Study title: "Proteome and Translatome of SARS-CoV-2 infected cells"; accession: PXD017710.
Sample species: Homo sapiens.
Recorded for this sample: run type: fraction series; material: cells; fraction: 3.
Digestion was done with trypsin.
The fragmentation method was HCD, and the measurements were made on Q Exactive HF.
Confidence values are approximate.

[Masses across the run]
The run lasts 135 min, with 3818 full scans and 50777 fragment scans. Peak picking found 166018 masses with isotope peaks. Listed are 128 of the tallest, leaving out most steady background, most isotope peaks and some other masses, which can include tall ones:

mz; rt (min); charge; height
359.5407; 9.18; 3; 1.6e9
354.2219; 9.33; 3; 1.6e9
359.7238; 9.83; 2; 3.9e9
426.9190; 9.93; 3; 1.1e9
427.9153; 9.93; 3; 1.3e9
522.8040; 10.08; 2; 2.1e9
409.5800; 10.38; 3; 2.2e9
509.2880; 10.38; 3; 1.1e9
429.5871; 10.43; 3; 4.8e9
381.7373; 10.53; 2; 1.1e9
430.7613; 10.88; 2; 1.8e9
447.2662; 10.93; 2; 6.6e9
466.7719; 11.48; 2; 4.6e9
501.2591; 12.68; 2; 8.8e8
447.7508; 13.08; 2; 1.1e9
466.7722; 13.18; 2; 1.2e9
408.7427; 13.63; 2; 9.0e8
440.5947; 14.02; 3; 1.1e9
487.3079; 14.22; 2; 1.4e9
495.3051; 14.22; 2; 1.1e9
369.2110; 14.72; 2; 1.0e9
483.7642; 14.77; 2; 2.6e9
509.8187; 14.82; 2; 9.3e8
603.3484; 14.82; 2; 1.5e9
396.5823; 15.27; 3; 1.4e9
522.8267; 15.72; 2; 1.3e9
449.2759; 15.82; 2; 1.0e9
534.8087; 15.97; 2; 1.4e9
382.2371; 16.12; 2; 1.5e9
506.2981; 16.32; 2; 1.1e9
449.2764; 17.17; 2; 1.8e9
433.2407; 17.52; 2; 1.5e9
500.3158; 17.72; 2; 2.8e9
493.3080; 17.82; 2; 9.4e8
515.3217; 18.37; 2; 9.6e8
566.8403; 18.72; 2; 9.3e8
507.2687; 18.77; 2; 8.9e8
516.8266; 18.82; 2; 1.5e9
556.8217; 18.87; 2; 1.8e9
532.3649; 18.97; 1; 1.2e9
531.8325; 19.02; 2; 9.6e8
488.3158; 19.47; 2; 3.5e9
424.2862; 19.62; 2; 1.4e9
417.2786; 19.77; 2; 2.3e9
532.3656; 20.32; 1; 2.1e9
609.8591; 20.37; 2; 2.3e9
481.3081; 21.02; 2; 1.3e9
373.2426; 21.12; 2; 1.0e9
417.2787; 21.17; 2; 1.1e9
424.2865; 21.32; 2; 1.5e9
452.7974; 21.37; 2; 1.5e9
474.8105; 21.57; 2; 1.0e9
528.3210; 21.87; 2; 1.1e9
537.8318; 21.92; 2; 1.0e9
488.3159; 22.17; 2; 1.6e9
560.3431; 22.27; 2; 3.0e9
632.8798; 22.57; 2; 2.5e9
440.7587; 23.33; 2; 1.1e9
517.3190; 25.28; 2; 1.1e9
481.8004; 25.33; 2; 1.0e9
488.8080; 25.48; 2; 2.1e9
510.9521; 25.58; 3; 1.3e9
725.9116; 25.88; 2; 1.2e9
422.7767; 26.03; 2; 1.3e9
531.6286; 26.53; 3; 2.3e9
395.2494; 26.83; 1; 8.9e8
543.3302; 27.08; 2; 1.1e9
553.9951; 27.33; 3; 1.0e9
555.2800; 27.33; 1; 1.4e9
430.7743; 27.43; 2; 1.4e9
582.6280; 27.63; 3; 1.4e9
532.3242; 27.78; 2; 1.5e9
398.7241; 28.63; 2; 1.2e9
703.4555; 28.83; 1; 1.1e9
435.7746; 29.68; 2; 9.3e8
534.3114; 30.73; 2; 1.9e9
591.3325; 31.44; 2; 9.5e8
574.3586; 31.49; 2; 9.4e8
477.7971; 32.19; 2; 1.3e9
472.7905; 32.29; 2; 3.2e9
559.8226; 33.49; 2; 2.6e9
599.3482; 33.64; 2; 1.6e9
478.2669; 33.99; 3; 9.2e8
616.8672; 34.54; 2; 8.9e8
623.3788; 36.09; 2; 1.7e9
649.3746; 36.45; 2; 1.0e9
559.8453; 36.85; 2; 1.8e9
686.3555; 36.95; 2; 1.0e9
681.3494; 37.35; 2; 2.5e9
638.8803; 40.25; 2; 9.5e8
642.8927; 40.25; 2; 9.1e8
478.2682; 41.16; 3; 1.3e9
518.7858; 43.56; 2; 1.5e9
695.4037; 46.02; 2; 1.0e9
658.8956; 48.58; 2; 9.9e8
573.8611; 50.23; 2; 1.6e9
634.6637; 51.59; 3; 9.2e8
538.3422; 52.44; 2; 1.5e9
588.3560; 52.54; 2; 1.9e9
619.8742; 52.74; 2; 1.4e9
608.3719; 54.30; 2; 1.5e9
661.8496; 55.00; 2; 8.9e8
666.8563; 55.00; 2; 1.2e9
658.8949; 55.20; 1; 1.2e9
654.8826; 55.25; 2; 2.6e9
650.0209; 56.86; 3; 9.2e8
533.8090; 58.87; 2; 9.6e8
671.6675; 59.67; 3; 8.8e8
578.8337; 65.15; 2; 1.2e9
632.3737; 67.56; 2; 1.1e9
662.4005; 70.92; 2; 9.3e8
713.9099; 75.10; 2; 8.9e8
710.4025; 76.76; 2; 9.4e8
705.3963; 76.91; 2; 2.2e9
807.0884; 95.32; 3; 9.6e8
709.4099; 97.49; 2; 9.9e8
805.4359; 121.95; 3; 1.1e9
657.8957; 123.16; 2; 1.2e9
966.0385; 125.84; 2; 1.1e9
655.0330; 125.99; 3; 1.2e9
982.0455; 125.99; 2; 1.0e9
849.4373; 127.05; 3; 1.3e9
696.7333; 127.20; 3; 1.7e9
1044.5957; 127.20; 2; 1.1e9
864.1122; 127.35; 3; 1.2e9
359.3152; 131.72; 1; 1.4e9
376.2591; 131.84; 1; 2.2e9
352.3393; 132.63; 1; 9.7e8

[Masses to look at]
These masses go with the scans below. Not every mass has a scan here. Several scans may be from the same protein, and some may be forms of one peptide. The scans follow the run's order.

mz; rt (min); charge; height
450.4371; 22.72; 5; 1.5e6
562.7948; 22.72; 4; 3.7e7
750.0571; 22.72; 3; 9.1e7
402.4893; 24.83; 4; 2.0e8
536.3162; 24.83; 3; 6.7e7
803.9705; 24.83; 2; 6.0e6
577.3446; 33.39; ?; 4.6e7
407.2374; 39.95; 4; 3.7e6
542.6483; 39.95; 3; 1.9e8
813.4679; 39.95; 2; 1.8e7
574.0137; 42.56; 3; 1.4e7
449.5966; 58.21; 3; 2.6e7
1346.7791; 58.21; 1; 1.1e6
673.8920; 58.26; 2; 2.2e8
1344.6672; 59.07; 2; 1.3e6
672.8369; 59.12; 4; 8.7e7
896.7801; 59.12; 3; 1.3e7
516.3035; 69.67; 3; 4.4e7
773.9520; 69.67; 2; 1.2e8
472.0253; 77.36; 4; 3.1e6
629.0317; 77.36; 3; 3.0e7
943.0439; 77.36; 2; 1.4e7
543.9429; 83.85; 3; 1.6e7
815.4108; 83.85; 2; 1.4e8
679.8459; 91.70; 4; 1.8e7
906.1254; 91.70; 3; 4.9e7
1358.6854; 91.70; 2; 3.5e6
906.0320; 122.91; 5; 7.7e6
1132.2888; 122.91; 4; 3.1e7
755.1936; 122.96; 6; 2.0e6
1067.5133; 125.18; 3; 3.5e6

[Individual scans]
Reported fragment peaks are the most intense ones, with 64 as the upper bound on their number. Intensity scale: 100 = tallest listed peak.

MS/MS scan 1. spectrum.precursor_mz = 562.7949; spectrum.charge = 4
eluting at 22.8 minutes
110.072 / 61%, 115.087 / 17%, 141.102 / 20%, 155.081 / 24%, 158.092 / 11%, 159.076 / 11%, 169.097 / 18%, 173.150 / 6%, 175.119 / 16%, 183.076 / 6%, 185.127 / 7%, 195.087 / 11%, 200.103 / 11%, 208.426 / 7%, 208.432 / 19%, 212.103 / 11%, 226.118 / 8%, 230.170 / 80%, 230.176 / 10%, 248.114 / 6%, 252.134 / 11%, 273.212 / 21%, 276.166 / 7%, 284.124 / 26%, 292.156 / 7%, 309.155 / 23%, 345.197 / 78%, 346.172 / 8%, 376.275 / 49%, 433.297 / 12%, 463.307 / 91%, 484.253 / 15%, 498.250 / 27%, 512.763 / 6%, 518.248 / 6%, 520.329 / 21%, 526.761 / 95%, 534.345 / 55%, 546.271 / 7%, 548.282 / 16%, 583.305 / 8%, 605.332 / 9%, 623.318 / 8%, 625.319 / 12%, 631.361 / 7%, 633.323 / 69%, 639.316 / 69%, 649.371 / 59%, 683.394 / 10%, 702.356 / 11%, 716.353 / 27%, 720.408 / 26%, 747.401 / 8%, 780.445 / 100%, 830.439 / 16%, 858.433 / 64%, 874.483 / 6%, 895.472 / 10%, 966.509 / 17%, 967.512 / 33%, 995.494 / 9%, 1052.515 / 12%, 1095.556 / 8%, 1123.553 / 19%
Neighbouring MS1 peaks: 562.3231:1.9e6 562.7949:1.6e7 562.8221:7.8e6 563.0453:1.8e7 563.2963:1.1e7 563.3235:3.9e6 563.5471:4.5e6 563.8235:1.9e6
Top candidate: [TMT6plex]-ATC[Carbamidomethyl]APQHGAPGPGPADASK[TMT6plex] (very high)
Assignments: y1 (376.275), y2 (463.307), y3 (534.345), y4 (649.371), y5 (720.408), y7 (874.483), b4 (633.323), b6 (858.433), b7 (995.494), b7++ (498.250), b8 (1052.515), b8++ (526.761), b9 (1123.553), b11++ (639.316), b13++ (716.353), y4-H2O (631.361), b8-NH3++ (518.248), a1 (273.212), a4 (605.332), a6 (830.439), a9 (1095.556), internal-AP-CO (141.102), internal-PG (155.081), internal-AS (159.076), internal-AP (169.097), internal-HG (195.087), internal-GPG (212.103), internal-PQ (226.118), internal-PGP (252.134), internal-PAD (284.124), internal-PGPG (309.155), immonium H (110.072), cleaved tag (230.170)

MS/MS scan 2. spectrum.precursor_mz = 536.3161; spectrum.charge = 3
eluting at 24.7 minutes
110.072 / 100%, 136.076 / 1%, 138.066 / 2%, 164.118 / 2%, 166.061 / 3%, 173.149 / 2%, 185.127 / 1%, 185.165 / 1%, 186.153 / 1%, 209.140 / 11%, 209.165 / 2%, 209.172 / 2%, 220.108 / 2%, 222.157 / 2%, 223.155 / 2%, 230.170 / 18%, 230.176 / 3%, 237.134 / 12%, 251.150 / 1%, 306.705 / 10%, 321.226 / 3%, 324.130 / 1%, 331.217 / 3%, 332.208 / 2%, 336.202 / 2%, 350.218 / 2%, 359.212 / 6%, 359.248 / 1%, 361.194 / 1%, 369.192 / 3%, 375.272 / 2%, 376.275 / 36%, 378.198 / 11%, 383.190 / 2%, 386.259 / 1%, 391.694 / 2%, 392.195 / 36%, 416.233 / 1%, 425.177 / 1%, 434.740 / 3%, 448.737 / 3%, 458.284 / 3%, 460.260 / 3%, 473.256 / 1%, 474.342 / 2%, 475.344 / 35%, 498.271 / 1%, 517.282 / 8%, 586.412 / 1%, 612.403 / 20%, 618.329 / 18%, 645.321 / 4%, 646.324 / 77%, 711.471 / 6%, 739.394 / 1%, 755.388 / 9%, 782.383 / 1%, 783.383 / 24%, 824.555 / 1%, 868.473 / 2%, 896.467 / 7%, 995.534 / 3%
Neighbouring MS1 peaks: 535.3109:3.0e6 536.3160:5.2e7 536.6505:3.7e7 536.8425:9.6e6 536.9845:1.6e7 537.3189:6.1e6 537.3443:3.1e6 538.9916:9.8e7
Top candidate: [TMT6plex]-ETGEHLVHVK[TMT6plex] (very high)
Assignments: y1 (376.275), y2 (475.344), y3 (612.403), y3++ (306.705), y4 (711.471), y5 (824.555), b1 (359.212), b2 (460.260), b3 (517.282), b4 (646.324), b5 (783.383), b5++ (392.195), b6 (896.467), b6++ (448.737), b7 (995.534), b7++ (498.271), y1-NH3 (359.248), b5-H2O++ (383.190), a1 (331.217), a4 (618.329), a5 (755.388), a6 (868.473), internal-VH-CO (209.140), internal-HL-CO (223.155), internal-VH (237.134), internal-HL (251.150), internal-GEH (324.130), internal-VHV (336.202), internal-HLV (350.218), internal-TGEH (425.177), immonium H (110.072), cleaved tag (230.170)

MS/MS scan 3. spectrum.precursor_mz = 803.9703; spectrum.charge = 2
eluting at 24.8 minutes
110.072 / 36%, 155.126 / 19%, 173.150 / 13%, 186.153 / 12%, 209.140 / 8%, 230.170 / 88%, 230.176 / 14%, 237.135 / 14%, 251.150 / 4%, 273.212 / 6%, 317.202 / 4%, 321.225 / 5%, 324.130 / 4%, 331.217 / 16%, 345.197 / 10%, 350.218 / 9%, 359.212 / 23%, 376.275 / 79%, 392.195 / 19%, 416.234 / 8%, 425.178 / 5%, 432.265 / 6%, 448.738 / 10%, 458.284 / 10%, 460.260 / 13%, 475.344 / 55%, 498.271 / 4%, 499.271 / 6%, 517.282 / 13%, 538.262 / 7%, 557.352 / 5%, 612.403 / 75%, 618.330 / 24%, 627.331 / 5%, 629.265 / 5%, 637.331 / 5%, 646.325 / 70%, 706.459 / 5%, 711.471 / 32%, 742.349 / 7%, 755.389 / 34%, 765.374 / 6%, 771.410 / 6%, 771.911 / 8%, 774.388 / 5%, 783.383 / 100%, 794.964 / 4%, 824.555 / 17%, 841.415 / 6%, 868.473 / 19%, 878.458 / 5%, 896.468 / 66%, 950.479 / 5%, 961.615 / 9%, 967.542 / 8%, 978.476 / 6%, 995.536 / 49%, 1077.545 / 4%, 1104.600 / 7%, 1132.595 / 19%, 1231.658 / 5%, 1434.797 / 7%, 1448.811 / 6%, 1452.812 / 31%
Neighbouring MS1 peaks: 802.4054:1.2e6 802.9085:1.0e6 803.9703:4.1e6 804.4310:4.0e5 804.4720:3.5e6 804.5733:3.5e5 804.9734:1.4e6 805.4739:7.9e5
The same neutral mass as scan 2, in a different charge state and at about the same time. Recurring here: that scan's b6++, b7, b7++, y1, y2, y3, y4 and y5.
Top candidate: [TMT6plex]-ETGEHLVHVK[TMT6plex] (very high)
Assignments: y1 (376.275), y2 (475.344), y3 (612.403), y4 (711.471), y5 (824.555), y6 (961.615), b1 (359.212), b2 (460.260), b3 (517.282), b4 (646.325), b5 (783.383), b5++ (392.195), b6 (896.468), b6++ (448.738), b7 (995.536), b7++ (498.271), b8 (1132.595), b9 (1231.658), b3-H2O (499.271), b5-H2O (765.374), b6-H2O (878.458), a1 (331.217), a2 (432.265), a4 (618.330), a5 (755.389), a6 (868.473), a7 (967.542), a8 (1104.600), precursor-H2O++ (794.964), internal-VH-CO (209.140), internal-VH (237.135), internal-HL (251.150), internal-GEH (324.130), internal-HLV (350.218), internal-TGEH (425.178), immonium H (110.072), cleaved tag (230.170)

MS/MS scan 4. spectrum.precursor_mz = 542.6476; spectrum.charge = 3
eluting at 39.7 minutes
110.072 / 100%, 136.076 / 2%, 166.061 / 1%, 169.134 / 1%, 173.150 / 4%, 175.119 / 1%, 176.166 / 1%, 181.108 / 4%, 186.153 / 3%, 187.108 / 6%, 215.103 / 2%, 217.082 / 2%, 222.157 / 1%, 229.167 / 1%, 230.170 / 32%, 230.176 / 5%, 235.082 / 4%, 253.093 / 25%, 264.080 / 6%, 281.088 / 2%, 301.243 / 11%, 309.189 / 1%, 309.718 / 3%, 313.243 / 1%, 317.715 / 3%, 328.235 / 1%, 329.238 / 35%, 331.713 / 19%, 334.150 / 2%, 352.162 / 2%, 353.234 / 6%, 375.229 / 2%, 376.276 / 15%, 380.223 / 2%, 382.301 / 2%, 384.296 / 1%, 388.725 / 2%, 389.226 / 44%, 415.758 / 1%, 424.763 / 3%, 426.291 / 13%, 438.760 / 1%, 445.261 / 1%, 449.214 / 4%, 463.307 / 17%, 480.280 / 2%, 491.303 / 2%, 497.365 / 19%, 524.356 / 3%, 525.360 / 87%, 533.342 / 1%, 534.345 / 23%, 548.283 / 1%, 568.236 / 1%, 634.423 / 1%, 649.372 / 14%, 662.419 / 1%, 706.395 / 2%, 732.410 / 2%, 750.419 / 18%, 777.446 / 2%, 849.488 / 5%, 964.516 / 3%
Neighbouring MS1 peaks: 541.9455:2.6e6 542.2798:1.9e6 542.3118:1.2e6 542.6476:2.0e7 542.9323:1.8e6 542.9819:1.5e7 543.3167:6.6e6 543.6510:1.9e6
Top candidate: [TMT6plex]-VPVHDVTDASK[TMT6plex] (very high)
Assignments: y1 (376.276), y2 (463.307), y3 (534.345), y4 (649.372), y5 (750.419), y6 (849.488), y7 (964.516), b1 (329.238), b2 (426.291), b3 (525.360), b4 (662.419), b4++ (331.713), b5 (777.446), b5++ (389.226), b6++ (438.760), y5-H2O (732.410), b5-H2O++ (380.223), b7-H2O++ (480.280), a1 (301.243), a3 (497.365), a4 (634.423), internal-DV-CO (187.108), internal-DV (215.103), internal-TD (217.082), internal-HD (253.093), internal-VHD (352.162), internal-PVHD (449.214), internal-PVHDV (548.283), immonium H (110.072), cleaved tag (230.170)

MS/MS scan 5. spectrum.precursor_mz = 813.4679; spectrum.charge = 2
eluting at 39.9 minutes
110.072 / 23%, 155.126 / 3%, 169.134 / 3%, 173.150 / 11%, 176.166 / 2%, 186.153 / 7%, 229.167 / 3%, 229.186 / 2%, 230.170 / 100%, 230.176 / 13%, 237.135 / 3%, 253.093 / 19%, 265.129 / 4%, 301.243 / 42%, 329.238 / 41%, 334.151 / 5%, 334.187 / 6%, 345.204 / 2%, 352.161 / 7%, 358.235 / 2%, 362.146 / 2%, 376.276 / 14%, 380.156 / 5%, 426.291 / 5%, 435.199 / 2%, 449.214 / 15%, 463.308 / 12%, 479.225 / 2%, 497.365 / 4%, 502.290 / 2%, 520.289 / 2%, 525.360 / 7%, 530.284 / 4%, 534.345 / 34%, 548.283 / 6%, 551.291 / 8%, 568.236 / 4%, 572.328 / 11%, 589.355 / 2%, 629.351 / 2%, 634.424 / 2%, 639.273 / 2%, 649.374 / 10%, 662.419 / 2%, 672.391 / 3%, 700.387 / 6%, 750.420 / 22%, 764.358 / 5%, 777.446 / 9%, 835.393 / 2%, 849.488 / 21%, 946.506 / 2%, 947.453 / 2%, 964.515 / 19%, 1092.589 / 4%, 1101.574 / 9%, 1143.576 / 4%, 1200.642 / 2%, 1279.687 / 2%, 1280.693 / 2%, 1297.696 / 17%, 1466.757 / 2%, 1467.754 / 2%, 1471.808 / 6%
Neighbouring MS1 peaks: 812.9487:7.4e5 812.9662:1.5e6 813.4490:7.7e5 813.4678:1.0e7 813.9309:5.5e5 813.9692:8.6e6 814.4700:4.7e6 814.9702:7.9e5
The same neutral mass as scan 4, in a different charge state and at about the same time. Shared peaks include that scan's b5, y1, y2, y3, y4, y5, y6 and y7.
Top candidate: [TMT6plex]-VPVHDVTDASK[TMT6plex] (very high)
Assignments: y1 (376.276), y2 (463.308), y3 (534.345), y4 (649.374), y5 (750.420), y6 (849.488), y7 (964.515), y8 (1101.574), y8++ (551.291), y9 (1200.642), y10 (1297.696), b1 (329.238), b2 (426.291), b3 (525.360), b4 (662.419), b5 (777.446), b8 (1092.589), y7-H2O (946.506), y10-H2O (1279.687), a1 (301.243), a3 (497.365), a4 (634.424), internal-VH (237.135), internal-HD (253.093), internal-PVH (334.187), internal-VHD (352.161), internal-PVHD (449.214), internal-PVHDV (548.283), immonium H (110.072), cleaved tag (230.170), y10-H2O iso1 (1280.693)

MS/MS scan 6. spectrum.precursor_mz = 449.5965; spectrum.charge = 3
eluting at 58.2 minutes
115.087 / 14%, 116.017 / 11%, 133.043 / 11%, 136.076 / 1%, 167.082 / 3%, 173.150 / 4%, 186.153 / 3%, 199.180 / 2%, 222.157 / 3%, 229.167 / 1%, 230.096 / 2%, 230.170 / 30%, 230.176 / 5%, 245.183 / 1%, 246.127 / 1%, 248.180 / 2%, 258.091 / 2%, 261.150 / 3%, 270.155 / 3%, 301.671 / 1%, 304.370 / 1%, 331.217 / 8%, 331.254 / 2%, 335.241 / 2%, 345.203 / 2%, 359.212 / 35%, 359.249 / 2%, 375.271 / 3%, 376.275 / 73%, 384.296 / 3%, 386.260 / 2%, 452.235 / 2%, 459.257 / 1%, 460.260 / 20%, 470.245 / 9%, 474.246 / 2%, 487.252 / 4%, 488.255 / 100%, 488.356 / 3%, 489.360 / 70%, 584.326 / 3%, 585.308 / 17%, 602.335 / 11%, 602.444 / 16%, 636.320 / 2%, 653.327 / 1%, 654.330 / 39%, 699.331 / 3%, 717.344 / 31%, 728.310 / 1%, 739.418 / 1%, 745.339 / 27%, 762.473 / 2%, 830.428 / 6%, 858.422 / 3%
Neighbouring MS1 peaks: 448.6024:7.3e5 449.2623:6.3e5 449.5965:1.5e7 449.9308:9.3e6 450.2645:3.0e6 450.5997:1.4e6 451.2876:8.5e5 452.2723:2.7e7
Top candidate: [TMT6plex]-EEPC[Carbamidomethyl]LLK[TMT6plex] (very high)
Assignments: y1 (376.275), y2 (489.360), y2++ (245.183), y3 (602.444), y4 (762.473), b1 (359.212), b2 (488.255), b3 (585.308), b4 (745.339), b5 (858.422), y1-NH3 (359.249), b2-H2O (470.245), a1 (331.217), a2 (460.260), a4 (717.344), a5 (830.428), internal-PC[Carbamidomethyl]-CO (230.096), internal-PC[Carbamidomethyl] (258.091), immonium C(cam) (133.043), cleaved tag (230.170)

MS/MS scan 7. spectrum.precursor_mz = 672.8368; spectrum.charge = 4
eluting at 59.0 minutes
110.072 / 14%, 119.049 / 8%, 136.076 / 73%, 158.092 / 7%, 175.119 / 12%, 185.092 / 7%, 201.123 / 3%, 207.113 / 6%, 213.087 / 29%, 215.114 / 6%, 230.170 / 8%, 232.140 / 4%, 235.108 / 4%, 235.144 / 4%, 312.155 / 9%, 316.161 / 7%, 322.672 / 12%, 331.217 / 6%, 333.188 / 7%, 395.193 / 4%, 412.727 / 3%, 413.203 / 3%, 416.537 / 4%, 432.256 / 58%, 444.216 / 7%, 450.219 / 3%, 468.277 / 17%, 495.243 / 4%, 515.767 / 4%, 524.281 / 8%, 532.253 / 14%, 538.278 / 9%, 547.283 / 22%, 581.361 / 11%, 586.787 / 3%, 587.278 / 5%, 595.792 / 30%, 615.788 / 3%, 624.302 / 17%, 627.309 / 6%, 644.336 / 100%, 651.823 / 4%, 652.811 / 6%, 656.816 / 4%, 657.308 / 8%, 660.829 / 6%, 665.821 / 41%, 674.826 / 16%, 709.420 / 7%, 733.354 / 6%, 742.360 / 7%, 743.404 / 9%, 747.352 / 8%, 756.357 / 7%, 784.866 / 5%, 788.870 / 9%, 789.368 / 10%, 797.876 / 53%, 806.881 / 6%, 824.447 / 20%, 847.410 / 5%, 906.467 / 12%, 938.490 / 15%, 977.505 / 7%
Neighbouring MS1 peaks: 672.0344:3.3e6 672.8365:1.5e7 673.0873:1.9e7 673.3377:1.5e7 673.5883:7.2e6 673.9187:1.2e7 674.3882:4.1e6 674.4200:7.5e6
Top candidate: [TMT6plex]-THIQDNHDGTYTVAYVPDVTGR (very high)
Assignments: y1 (175.119), y2 (232.140), y3 (333.188), y4 (432.256), y5 (547.283), y6 (644.336), y6++ (322.672), y7 (743.404), y8 (906.467), y9 (977.505), b1 (331.217), b2 (468.277), b3 (581.361), b4 (709.420), b5 (824.447), b5++ (412.727), b6 (938.490), b7++ (538.278), b8++ (595.792), b9++ (624.302), b9+++ (416.537), b10++ (674.826), b10+++ (450.219), b11++ (756.357), b12++ (806.881), y1-NH3 (158.092), y2-NH3 (215.114), y3-NH3 (316.161), y6-NH3 (627.309), b8-H2O++ (586.787), b8-NH3++ (587.278), b9-NH3++ (615.788), b10-H2O++ (665.821), b11-H2O++ (747.352), b12-H2O++ (797.876), b13-H2O++ (847.410), internal-PD-CO (185.092), internal-TV (201.123), internal-AY-CO (207.113), internal-PD (213.087), internal-AY (235.108), internal-VPD (312.155), internal-PDVT (413.203), immonium H (110.072), immonium Y (136.076), cleaved tag (230.170)

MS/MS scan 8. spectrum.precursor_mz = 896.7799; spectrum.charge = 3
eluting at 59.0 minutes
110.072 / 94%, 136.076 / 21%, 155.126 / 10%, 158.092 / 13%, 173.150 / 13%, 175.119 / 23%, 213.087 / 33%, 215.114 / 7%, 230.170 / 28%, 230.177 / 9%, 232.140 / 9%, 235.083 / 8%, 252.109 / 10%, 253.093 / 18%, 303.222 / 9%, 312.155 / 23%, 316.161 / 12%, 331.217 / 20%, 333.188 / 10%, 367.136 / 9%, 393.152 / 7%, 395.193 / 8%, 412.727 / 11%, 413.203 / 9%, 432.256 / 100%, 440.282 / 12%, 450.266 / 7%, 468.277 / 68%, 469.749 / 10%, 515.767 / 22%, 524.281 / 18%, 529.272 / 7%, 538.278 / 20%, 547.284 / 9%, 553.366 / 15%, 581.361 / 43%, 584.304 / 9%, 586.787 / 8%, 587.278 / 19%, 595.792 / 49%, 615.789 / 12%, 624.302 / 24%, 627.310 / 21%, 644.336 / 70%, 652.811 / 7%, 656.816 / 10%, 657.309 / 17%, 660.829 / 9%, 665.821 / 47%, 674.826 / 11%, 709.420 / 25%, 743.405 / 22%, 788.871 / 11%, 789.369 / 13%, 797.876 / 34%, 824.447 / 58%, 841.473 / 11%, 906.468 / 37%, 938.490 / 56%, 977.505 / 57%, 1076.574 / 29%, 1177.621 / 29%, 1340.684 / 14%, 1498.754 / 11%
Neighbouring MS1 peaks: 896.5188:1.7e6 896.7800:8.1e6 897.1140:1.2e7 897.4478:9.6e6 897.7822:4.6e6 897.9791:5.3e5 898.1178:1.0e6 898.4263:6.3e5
Same neutral mass as scan 7, in a different charge state and at about the same time. Shared peaks include that scan's y2, y3, y4, y5, y6, y7, y8 and y9.
Top candidate: [TMT6plex]-THIQDNHDGTYTVAYVPDVTGR (very high)
Assignments: y1 (175.119), y2 (232.140), y3 (333.188), y4 (432.256), y5 (547.284), y6 (644.336), y7 (743.405), y8 (906.468), y9 (977.505), y10 (1076.574), y11 (1177.621), y12 (1340.684), y14 (1498.754), b1 (331.217), b2 (468.277), b3 (581.361), b4 (709.420), b5 (824.447), b5++ (412.727), b6 (938.490), b6++ (469.749), b7++ (538.278), b8++ (595.792), b9++ (624.302), b10++ (674.826), y1-NH3 (158.092), y2-NH3 (215.114), y3-NH3 (316.161), y5-H2O (529.272), y6-NH3 (627.310), b2-H2O (450.266), b8-H2O++ (586.787), b8-NH3++ (587.278), b9-NH3++ (615.789), b10-H2O++ (665.821), b12-H2O++ (797.876), a1 (303.222), a2 (440.282), a3 (553.366), internal-PD (213.087), internal-NH (252.109), internal-HD (253.093), internal-VPD (312.155), internal-DNH (367.136), internal-PDVT (413.203), immonium H (110.072), immonium Y (136.076), cleaved tag (230.170)

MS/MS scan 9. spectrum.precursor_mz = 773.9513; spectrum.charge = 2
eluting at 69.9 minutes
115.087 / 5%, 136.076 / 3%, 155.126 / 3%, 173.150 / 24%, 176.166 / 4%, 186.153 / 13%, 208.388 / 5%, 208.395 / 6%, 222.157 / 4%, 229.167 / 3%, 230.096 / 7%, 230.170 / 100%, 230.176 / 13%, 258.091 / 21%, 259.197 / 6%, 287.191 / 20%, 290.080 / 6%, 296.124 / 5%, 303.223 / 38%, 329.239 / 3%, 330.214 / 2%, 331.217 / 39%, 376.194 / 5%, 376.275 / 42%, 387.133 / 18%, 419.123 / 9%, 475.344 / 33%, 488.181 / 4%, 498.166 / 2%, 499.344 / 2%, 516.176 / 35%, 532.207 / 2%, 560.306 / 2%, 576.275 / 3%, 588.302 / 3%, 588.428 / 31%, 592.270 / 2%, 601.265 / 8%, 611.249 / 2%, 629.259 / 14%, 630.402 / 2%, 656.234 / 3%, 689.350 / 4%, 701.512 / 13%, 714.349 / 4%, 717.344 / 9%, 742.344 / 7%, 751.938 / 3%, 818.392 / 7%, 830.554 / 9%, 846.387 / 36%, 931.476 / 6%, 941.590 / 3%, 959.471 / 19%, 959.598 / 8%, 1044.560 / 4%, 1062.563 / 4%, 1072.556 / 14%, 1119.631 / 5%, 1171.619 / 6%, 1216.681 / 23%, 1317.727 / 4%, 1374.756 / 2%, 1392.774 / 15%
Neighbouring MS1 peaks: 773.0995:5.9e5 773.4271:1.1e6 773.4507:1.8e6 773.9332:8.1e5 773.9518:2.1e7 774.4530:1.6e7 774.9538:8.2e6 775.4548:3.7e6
Top candidate: [TMT6plex]-TPC[Carbamidomethyl]EEILVK[TMT6plex] (very high)
Assignments: y1 (376.275), y2 (475.344), y3 (588.428), y4 (701.512), y5 (830.554), y6 (959.598), y7 (1119.631), y8 (1216.681), b1 (331.217), b3 (588.302), b4 (717.344), b5 (846.387), b6 (959.471), b7 (1072.556), b8 (1171.619), y6-H2O (941.590), a1 (303.223), a3 (560.306), a4 (689.350), a5 (818.392), a6 (931.476), a7 (1044.560), internal-PC[Carbamidomethyl]-CO (230.096), internal-PC[Carbamidomethyl] (258.091), internal-C[Carbamidomethyl]E (290.080), internal-PC[Carbamidomethyl]E (387.133), internal-C[Carbamidomethyl]EE (419.123), internal-PC[Carbamidomethyl]EE (516.176), internal-C[Carbamidomethyl]EEI (532.207), internal-PC[Carbamidomethyl]EEI (629.259), internal-PC[Carbamidomethyl]EEIL (742.344), cleaved tag (230.170)

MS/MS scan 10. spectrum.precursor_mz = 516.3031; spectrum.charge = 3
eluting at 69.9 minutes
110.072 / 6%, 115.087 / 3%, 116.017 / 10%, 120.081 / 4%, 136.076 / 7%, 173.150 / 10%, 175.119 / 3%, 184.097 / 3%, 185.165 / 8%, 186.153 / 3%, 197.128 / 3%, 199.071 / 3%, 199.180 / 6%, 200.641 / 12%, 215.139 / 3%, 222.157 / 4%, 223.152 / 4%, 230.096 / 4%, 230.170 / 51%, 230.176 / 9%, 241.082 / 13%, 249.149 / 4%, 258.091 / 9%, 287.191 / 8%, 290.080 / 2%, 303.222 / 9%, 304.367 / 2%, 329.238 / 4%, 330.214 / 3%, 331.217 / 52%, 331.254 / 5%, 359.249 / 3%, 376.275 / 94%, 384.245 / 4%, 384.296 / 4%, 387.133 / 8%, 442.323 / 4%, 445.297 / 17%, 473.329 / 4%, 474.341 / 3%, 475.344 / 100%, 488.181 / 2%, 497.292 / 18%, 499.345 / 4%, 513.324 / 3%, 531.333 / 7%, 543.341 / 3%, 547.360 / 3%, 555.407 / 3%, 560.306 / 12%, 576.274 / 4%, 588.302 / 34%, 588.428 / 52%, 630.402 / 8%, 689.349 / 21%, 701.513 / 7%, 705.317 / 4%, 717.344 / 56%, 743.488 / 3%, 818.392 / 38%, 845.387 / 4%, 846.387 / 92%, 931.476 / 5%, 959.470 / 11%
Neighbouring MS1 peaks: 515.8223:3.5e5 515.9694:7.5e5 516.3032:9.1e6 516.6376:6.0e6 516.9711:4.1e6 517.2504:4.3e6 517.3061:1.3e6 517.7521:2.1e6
Same neutral mass as scan 9, at another charge and at about the same time. Shared peaks include that scan's b3, b4, b5, b6, y1, y2, y3 and y4.
Top candidate: [TMT6plex]-TPC[Carbamidomethyl]EEILVK[TMT6plex] (very high)
Assignments: y1 (376.275), y2 (475.344), y3 (588.428), y4 (701.513), b1 (331.217), b3 (588.302), b4 (717.344), b5 (846.387), b6 (959.470), y1-NH3 (359.249), a1 (303.222), a3 (560.306), a4 (689.349), a5 (818.392), a6 (931.476), internal-PC[Carbamidomethyl]-CO (230.096), internal-PC[Carbamidomethyl] (258.091), internal-C[Carbamidomethyl]E (290.080), internal-PC[Carbamidomethyl]E (387.133), cleaved tag (230.170)

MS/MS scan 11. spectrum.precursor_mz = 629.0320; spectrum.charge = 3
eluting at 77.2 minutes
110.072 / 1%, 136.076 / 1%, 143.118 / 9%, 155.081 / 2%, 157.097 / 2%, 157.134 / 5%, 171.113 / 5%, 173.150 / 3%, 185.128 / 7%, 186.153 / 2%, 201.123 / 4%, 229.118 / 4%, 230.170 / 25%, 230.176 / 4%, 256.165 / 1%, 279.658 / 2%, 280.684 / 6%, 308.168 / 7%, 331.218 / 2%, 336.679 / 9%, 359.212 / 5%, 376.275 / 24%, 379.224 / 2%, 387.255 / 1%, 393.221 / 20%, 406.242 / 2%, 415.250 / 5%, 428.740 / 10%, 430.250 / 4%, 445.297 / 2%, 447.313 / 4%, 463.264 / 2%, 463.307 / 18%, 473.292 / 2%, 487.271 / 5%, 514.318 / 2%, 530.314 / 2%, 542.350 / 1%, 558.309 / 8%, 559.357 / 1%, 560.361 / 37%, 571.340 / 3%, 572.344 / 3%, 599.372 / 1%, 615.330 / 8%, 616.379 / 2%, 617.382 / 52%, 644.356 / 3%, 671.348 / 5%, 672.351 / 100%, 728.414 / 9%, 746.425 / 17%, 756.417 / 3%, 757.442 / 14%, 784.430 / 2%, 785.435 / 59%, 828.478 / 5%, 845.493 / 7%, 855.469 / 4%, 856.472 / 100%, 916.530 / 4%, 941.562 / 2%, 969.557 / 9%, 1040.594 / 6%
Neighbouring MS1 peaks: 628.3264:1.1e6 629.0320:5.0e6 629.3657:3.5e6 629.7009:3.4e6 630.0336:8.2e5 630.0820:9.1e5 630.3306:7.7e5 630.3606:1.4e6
Top candidate: [TMT6plex]-EAGAGGLAIAVEGPSK[TMT6plex] (very high)
Assignments: y1 (376.275), y2 (463.307), y3 (560.361), y3++ (280.684), y4 (617.382), y5 (746.425), y6 (845.493), y7 (916.530), b1 (359.212), b2 (430.250), b3 (487.271), b4 (558.309), b5 (615.330), b6 (672.351), b7 (785.435), b8 (856.472), b9 (969.557), b10 (1040.594), y2-H2O (445.297), y3-H2O (542.350), y4-H2O (599.372), a1 (331.218), a4 (530.314), a6 (644.356), a7 (757.442), a8 (828.478), a9 (941.562), internal-GL-CO (143.118), internal-GP (155.081), internal-LA-CO (157.134), internal-GL (171.113), internal-LA (185.128), internal-VE-CO (201.123), internal-VE (229.118), internal-AIA (256.165), cleaved tag (230.170)

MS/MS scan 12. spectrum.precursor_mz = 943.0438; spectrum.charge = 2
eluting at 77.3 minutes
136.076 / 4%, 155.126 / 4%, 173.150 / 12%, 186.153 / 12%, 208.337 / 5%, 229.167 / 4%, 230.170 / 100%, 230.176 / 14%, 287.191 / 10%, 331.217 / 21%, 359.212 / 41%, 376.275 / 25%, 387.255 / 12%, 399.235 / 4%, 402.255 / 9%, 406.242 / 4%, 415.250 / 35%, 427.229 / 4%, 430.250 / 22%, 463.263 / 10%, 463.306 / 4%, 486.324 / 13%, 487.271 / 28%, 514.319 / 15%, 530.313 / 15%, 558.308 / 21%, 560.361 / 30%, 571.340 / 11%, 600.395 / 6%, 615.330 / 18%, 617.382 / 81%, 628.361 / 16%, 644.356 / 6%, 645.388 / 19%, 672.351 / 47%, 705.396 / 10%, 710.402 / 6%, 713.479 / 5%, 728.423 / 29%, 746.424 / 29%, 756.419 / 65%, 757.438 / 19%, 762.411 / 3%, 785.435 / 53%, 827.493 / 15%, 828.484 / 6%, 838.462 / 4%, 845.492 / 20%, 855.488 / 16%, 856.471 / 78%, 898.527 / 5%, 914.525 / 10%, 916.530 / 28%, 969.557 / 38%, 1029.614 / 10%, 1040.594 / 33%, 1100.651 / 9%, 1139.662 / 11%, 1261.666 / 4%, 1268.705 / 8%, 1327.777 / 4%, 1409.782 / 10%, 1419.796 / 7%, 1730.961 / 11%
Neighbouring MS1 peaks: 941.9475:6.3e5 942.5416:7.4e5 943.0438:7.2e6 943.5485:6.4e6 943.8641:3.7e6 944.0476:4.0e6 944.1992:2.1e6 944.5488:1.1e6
Same neutral mass as scan 11, in a different charge state and at about the same time. Recurring here: that scan's b10, y1, y2, y3, y4, y5, y6 and y7.
Top candidate: [TMT6plex]-EAGAGGLAIAVEGPSK[TMT6plex] (very high)
Assignments: y1 (376.275), y2 (463.306), y3 (560.361), y4 (617.382), y5 (746.424), y6 (845.492), y7 (916.530), y8 (1029.614), y9 (1100.651), y12 (1327.777), y14++ (728.423), b1 (359.212), b2 (430.250), b3 (487.271), b4 (558.308), b5 (615.330), b6 (672.351), b7 (785.435), b8 (856.471), b9 (969.557), b10 (1040.594), b11 (1139.662), b12 (1268.705), y7-H2O (898.527), b8-H2O (838.462), a1 (331.217), a2 (402.255), a4 (530.313), a6 (644.356), a7 (757.438), cleaved tag (230.170)

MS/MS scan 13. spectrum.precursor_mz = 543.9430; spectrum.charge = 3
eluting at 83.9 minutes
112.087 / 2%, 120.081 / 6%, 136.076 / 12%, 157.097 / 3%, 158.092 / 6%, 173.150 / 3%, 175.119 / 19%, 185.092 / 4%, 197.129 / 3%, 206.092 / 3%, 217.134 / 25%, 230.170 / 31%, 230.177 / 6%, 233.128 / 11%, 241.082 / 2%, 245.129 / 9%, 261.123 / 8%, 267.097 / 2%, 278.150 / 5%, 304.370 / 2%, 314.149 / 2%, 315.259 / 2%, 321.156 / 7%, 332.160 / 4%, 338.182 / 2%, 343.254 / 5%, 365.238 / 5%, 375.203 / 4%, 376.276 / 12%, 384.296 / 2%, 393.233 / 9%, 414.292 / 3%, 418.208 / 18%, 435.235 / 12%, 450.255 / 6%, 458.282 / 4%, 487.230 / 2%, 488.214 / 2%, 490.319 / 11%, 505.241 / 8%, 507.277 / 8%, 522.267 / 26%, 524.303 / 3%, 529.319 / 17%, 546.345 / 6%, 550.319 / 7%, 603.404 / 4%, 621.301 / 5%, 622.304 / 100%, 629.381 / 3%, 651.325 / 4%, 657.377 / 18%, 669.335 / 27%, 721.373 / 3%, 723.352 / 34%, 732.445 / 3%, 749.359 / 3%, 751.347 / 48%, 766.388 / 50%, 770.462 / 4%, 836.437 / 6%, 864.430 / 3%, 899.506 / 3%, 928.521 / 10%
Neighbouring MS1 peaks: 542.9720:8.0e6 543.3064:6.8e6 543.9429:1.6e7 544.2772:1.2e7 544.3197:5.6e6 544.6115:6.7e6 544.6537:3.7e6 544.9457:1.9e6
Top candidate: [TMT6plex]-YGGDEIPFSPYR (very high)
Assignments: y1 (175.119), y2 (338.182), y3 (435.235), y4 (522.267), y5 (669.335), y6 (766.388), b1 (393.233), b2 (450.255), b3 (507.277), b4 (622.304), b5 (751.347), b6 (864.430), y1-NH3 (158.092), y2-NH3 (321.156), y3-NH3 (418.208), y4-NH3 (505.241), y5-H2O (651.325), y6-NH3 (749.359), a1 (365.238), a5 (723.352), a6 (836.437), internal-SP-CO (157.097), internal-SP (185.092), internal-PF-CO (217.134), internal-PY-CO (233.128), internal-PF (245.129), internal-PY (261.123), internal-PFS-H2O (314.149), internal-PFS (332.160), immonium R-NH3 (112.087), immonium F (120.081), immonium Y (136.076), cleaved tag (230.170)

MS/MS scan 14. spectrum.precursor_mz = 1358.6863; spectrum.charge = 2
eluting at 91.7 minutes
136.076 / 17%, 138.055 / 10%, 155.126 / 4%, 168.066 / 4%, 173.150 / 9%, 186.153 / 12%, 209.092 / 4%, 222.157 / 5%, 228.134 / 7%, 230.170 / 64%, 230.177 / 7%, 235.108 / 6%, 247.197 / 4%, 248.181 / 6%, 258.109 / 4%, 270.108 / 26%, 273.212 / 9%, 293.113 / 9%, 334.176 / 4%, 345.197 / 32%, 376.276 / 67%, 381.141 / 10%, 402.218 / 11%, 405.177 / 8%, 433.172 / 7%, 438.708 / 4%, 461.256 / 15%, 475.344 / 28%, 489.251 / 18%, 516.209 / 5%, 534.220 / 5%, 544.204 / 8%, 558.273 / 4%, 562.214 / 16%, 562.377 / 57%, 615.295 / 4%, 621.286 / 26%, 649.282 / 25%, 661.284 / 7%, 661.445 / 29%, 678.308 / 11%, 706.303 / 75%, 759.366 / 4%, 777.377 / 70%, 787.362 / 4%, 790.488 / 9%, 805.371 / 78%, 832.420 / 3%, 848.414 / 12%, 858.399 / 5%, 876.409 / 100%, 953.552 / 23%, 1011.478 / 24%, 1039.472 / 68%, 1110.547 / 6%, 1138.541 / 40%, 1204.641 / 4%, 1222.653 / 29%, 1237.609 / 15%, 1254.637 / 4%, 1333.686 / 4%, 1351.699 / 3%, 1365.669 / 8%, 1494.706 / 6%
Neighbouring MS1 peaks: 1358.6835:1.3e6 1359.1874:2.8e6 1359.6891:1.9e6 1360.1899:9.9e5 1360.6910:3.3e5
Top candidate: [TMT6plex]-DGSC[Carbamidomethyl]GVAYVVQEPGDYEVSVK[TMT6plex] (very high)
Assignments: y1 (376.276), y2 (475.344), y3 (562.377), y4 (661.445), y5 (790.488), y6 (953.552), y9 (1222.653), y10 (1351.699), b1 (345.197), b2 (402.218), b3 (489.251), b4 (649.282), b5 (706.303), b6 (805.371), b7 (876.409), b8 (1039.472), b9 (1138.541), b10 (1237.609), b11 (1365.669), b12 (1494.706), y9-H2O (1204.641), y10-H2O (1333.686), b6-H2O (787.362), b7-H2O (858.399), a3 (461.256), a4 (621.286), a5 (678.308), a6 (777.377), a7 (848.414), a8 (1011.478), a9 (1110.547), internal-VQ (228.134), internal-AY (235.108), internal-QE (258.109), internal-PGD (270.108), internal-YE (293.113), internal-VAY (334.176), internal-PGDY (433.172), internal-PGDYE (562.214), internal-PGDYEV (661.284), immonium Y (136.076), cleaved tag (230.170)

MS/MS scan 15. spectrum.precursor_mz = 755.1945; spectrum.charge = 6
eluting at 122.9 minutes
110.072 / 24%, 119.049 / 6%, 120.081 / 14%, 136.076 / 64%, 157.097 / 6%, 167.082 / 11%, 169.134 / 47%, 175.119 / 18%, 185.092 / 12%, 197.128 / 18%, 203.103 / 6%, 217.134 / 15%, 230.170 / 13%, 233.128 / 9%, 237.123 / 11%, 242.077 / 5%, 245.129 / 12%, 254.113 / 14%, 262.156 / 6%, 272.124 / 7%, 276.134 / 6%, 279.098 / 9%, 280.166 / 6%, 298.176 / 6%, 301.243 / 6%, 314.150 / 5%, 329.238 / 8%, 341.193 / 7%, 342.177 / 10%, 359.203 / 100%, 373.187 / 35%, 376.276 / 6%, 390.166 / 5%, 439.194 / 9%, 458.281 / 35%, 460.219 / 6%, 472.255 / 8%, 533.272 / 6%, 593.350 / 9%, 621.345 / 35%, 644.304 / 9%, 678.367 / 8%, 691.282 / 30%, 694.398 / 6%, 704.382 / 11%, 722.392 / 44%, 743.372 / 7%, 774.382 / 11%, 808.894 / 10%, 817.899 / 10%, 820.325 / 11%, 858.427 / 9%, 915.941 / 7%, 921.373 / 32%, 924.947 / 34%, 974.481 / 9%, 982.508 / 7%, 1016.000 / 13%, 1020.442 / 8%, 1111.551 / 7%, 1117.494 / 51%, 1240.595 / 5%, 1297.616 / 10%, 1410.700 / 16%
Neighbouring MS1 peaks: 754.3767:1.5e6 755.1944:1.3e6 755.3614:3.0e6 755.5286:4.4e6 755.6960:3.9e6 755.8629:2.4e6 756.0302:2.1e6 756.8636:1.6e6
Top candidate: [TMT6plex]-VEYTPYEEGLHSVDVTYDGSPVPSSPFQVPVTEGC[Carbamidomethyl]DPSR (very high)
Assignments: y1 (175.119), y3 (359.203), y6 (691.282), y7 (820.325), y8 (921.373), y9 (1020.442), y10 (1117.494), b1 (329.238), b2 (458.281), b3 (621.345), b4 (722.392), b6 (982.508), b7 (1111.551), b8 (1240.595), b9 (1297.616), b10 (1410.700), b11++ (774.382), b12++ (817.899), b14++ (924.947), b15++ (974.481), y3-H2O (341.193), y3-NH3 (342.177), b4-H2O (704.382), b12-H2O++ (808.894), b13-H2O++ (858.427), b14-H2O++ (915.941), b16-H2O++ (1016.000), a1 (301.243), a3 (593.350), a4 (694.398), internal-SP-CO (157.097), internal-SP-H2O (167.082), internal-PV-CO (169.134), internal-SP (185.092), internal-PV (197.128), internal-PF-CO (217.134), internal-PF (245.129), internal-PSS-H2O (254.113), internal-PSS (272.124), internal-FQ (276.134), internal-YD (279.098), internal-PVT-H2O (280.166), internal-PVT (298.176), internal-PFQ (373.187), internal-PYE (390.166), internal-HSVD (439.194), internal-SPFQ (460.219), internal-PFQV (472.255), internal-PSSPFQ (644.304), immonium H (110.072), immonium F (120.081), immonium Y (136.076), cleaved tag (230.170)

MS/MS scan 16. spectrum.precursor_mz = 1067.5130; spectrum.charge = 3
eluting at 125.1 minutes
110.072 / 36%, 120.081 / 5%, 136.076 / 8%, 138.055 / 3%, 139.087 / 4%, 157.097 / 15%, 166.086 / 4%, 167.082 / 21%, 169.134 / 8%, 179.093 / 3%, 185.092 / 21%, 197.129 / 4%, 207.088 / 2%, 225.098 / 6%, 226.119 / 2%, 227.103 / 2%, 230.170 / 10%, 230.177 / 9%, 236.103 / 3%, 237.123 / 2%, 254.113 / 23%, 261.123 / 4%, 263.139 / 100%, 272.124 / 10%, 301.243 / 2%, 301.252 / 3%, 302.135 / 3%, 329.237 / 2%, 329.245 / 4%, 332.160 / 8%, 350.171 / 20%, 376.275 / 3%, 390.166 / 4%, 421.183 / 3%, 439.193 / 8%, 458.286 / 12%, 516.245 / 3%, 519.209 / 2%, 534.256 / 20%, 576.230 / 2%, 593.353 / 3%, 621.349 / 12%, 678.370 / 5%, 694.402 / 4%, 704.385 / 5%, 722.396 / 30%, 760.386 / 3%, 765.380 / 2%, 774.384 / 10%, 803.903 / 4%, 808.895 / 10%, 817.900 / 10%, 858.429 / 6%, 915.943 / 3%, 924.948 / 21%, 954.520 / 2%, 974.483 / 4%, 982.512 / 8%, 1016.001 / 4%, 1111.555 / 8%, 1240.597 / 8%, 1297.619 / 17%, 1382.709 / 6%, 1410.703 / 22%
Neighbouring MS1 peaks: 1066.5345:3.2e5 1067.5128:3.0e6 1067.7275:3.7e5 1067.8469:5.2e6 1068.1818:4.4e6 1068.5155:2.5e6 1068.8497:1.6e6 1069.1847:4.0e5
Against scan 15, this peptide measures about 1325.61 Da lighter. The peaks in common include scan 15's b7, b8, b9, b10, b11++, b12++, b14++ and b15++.
Top candidate: [TMT6plex]-VEYTPYEEGLHSVDVTYDGSPVPSSPF (very high)
Assignments: y1 (166.086), y2 (263.139), y3 (350.171), y5 (534.256), b1 (329.237), b2 (458.286), b3 (621.349), b4 (722.396), b6 (982.512), b7 (1111.555), b8 (1240.597), b9 (1297.619), b10 (1410.703), b11++ (774.384), b12++ (817.900), b14++ (924.948), b15++ (974.483), y3-H2O (332.160), y5-H2O (516.245), b4-H2O (704.385), b11-H2O++ (765.380), b12-H2O++ (808.895), b13-H2O++ (858.429), b14-H2O++ (915.943), b16-H2O++ (1016.001), a1 (301.243), a3 (593.353), a4 (694.402), a6 (954.520), a10 (1382.709), internal-SP-CO (157.097), internal-SP-H2O (167.082), internal-PV-CO (169.134), internal-SP (185.092), internal-PV (197.129), internal-HS-H2O (207.088), internal-HS (225.098), internal-PSS-H2O (254.113), internal-PY (261.123), internal-PSS (272.124), internal-SVD (302.135), internal-PYE (390.166), internal-HSVD (439.193), internal-PYEE (519.209), internal-PYEEG (576.230), immonium H (110.072), immonium F (120.081), immonium Y (136.076), cleaved tag (230.170)

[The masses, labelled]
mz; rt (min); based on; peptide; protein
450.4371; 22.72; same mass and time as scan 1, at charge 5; [TMT6plex]-ATC[Carbamidomethyl]APQHGAPGPGPADASK[TMT6plex]; FLNA
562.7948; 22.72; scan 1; [TMT6plex]-ATC[Carbamidomethyl]APQHGAPGPGPADASK[TMT6plex]; FLNA
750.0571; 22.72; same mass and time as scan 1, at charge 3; [TMT6plex]-ATC[Carbamidomethyl]APQHGAPGPGPADASK[TMT6plex]; FLNA
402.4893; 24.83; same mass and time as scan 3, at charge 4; [TMT6plex]-ETGEHLVHVK[TMT6plex]; FLNA
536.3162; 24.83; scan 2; [TMT6plex]-ETGEHLVHVK[TMT6plex]; FLNA
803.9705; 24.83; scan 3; [TMT6plex]-ETGEHLVHVK[TMT6plex]; FLNA
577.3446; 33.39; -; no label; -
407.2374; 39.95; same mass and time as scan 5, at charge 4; [TMT6plex]-VPVHDVTDASK[TMT6plex]; FLNA
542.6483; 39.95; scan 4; [TMT6plex]-VPVHDVTDASK[TMT6plex]; FLNA
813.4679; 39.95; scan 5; [TMT6plex]-VPVHDVTDASK[TMT6plex]; FLNA
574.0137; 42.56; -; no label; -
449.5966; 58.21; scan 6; [TMT6plex]-EEPC[Carbamidomethyl]LLK[TMT6plex]; FLNA (or a close relative)
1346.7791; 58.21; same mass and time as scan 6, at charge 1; [TMT6plex]-EEPC[Carbamidomethyl]LLK[TMT6plex]; FLNA (or a close relative)
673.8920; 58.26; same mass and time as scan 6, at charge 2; [TMT6plex]-EEPC[Carbamidomethyl]LLK[TMT6plex]; FLNA (or a close relative)
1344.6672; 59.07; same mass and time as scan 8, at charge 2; [TMT6plex]-THIQDNHDGTYTVAYVPDVTGR; FLNA
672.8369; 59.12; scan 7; [TMT6plex]-THIQDNHDGTYTVAYVPDVTGR; FLNA
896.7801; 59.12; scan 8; [TMT6plex]-THIQDNHDGTYTVAYVPDVTGR; FLNA
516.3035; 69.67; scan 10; [TMT6plex]-TPC[Carbamidomethyl]EEILVK[TMT6plex]; FLNA
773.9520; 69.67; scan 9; [TMT6plex]-TPC[Carbamidomethyl]EEILVK[TMT6plex]; FLNA
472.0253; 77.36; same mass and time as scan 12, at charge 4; [TMT6plex]-EAGAGGLAIAVEGPSK[TMT6plex]; FLNA
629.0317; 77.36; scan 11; [TMT6plex]-EAGAGGLAIAVEGPSK[TMT6plex]; FLNA
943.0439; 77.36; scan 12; [TMT6plex]-EAGAGGLAIAVEGPSK[TMT6plex]; FLNA
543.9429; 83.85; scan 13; [TMT6plex]-YGGDEIPFSPYR; FLNA
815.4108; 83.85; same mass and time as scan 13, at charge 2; [TMT6plex]-YGGDEIPFSPYR; FLNA
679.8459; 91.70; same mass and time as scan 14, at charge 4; [TMT6plex]-DGSC[Carbamidomethyl]GVAYVVQEPGDYEVSVK[TMT6plex]; FLNA
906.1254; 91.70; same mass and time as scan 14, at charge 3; [TMT6plex]-DGSC[Carbamidomethyl]GVAYVVQEPGDYEVSVK[TMT6plex]; FLNA
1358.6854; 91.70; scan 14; [TMT6plex]-DGSC[Carbamidomethyl]GVAYVVQEPGDYEVSVK[TMT6plex]; FLNA
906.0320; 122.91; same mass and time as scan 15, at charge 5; [TMT6plex]-VEYTPYEEGLHSVDVTYDGSPVPSSPFQVPVTEGC[Carbamidomethyl]DPSR; FLNA
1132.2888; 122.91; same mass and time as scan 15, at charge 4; [TMT6plex]-VEYTPYEEGLHSVDVTYDGSPVPSSPFQVPVTEGC[Carbamidomethyl]DPSR; FLNA
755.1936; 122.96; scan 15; [TMT6plex]-VEYTPYEEGLHSVDVTYDGSPVPSSPFQVPVTEGC[Carbamidomethyl]DPSR; FLNA
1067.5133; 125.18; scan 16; [TMT6plex]-VEYTPYEEGLHSVDVTYDGSPVPSSPF; FLNA

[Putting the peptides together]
- Scans 1, 2, 3, 4, 5, 6, 7, 8, 9, 10, 11, 12, 13, 14, 15 and 16: 11 peptides of Filamin-A (FLNA, P21333). These scans cover residues 1319-1357, 1440-1450, 1594-1615, 1622-1633, 1994-2000, 2015-2024, 2265-2280, 2290-2310, 2541-2559 and 2599-2607 of its 2647 residues. 1 of the peptides could also come from a close relative.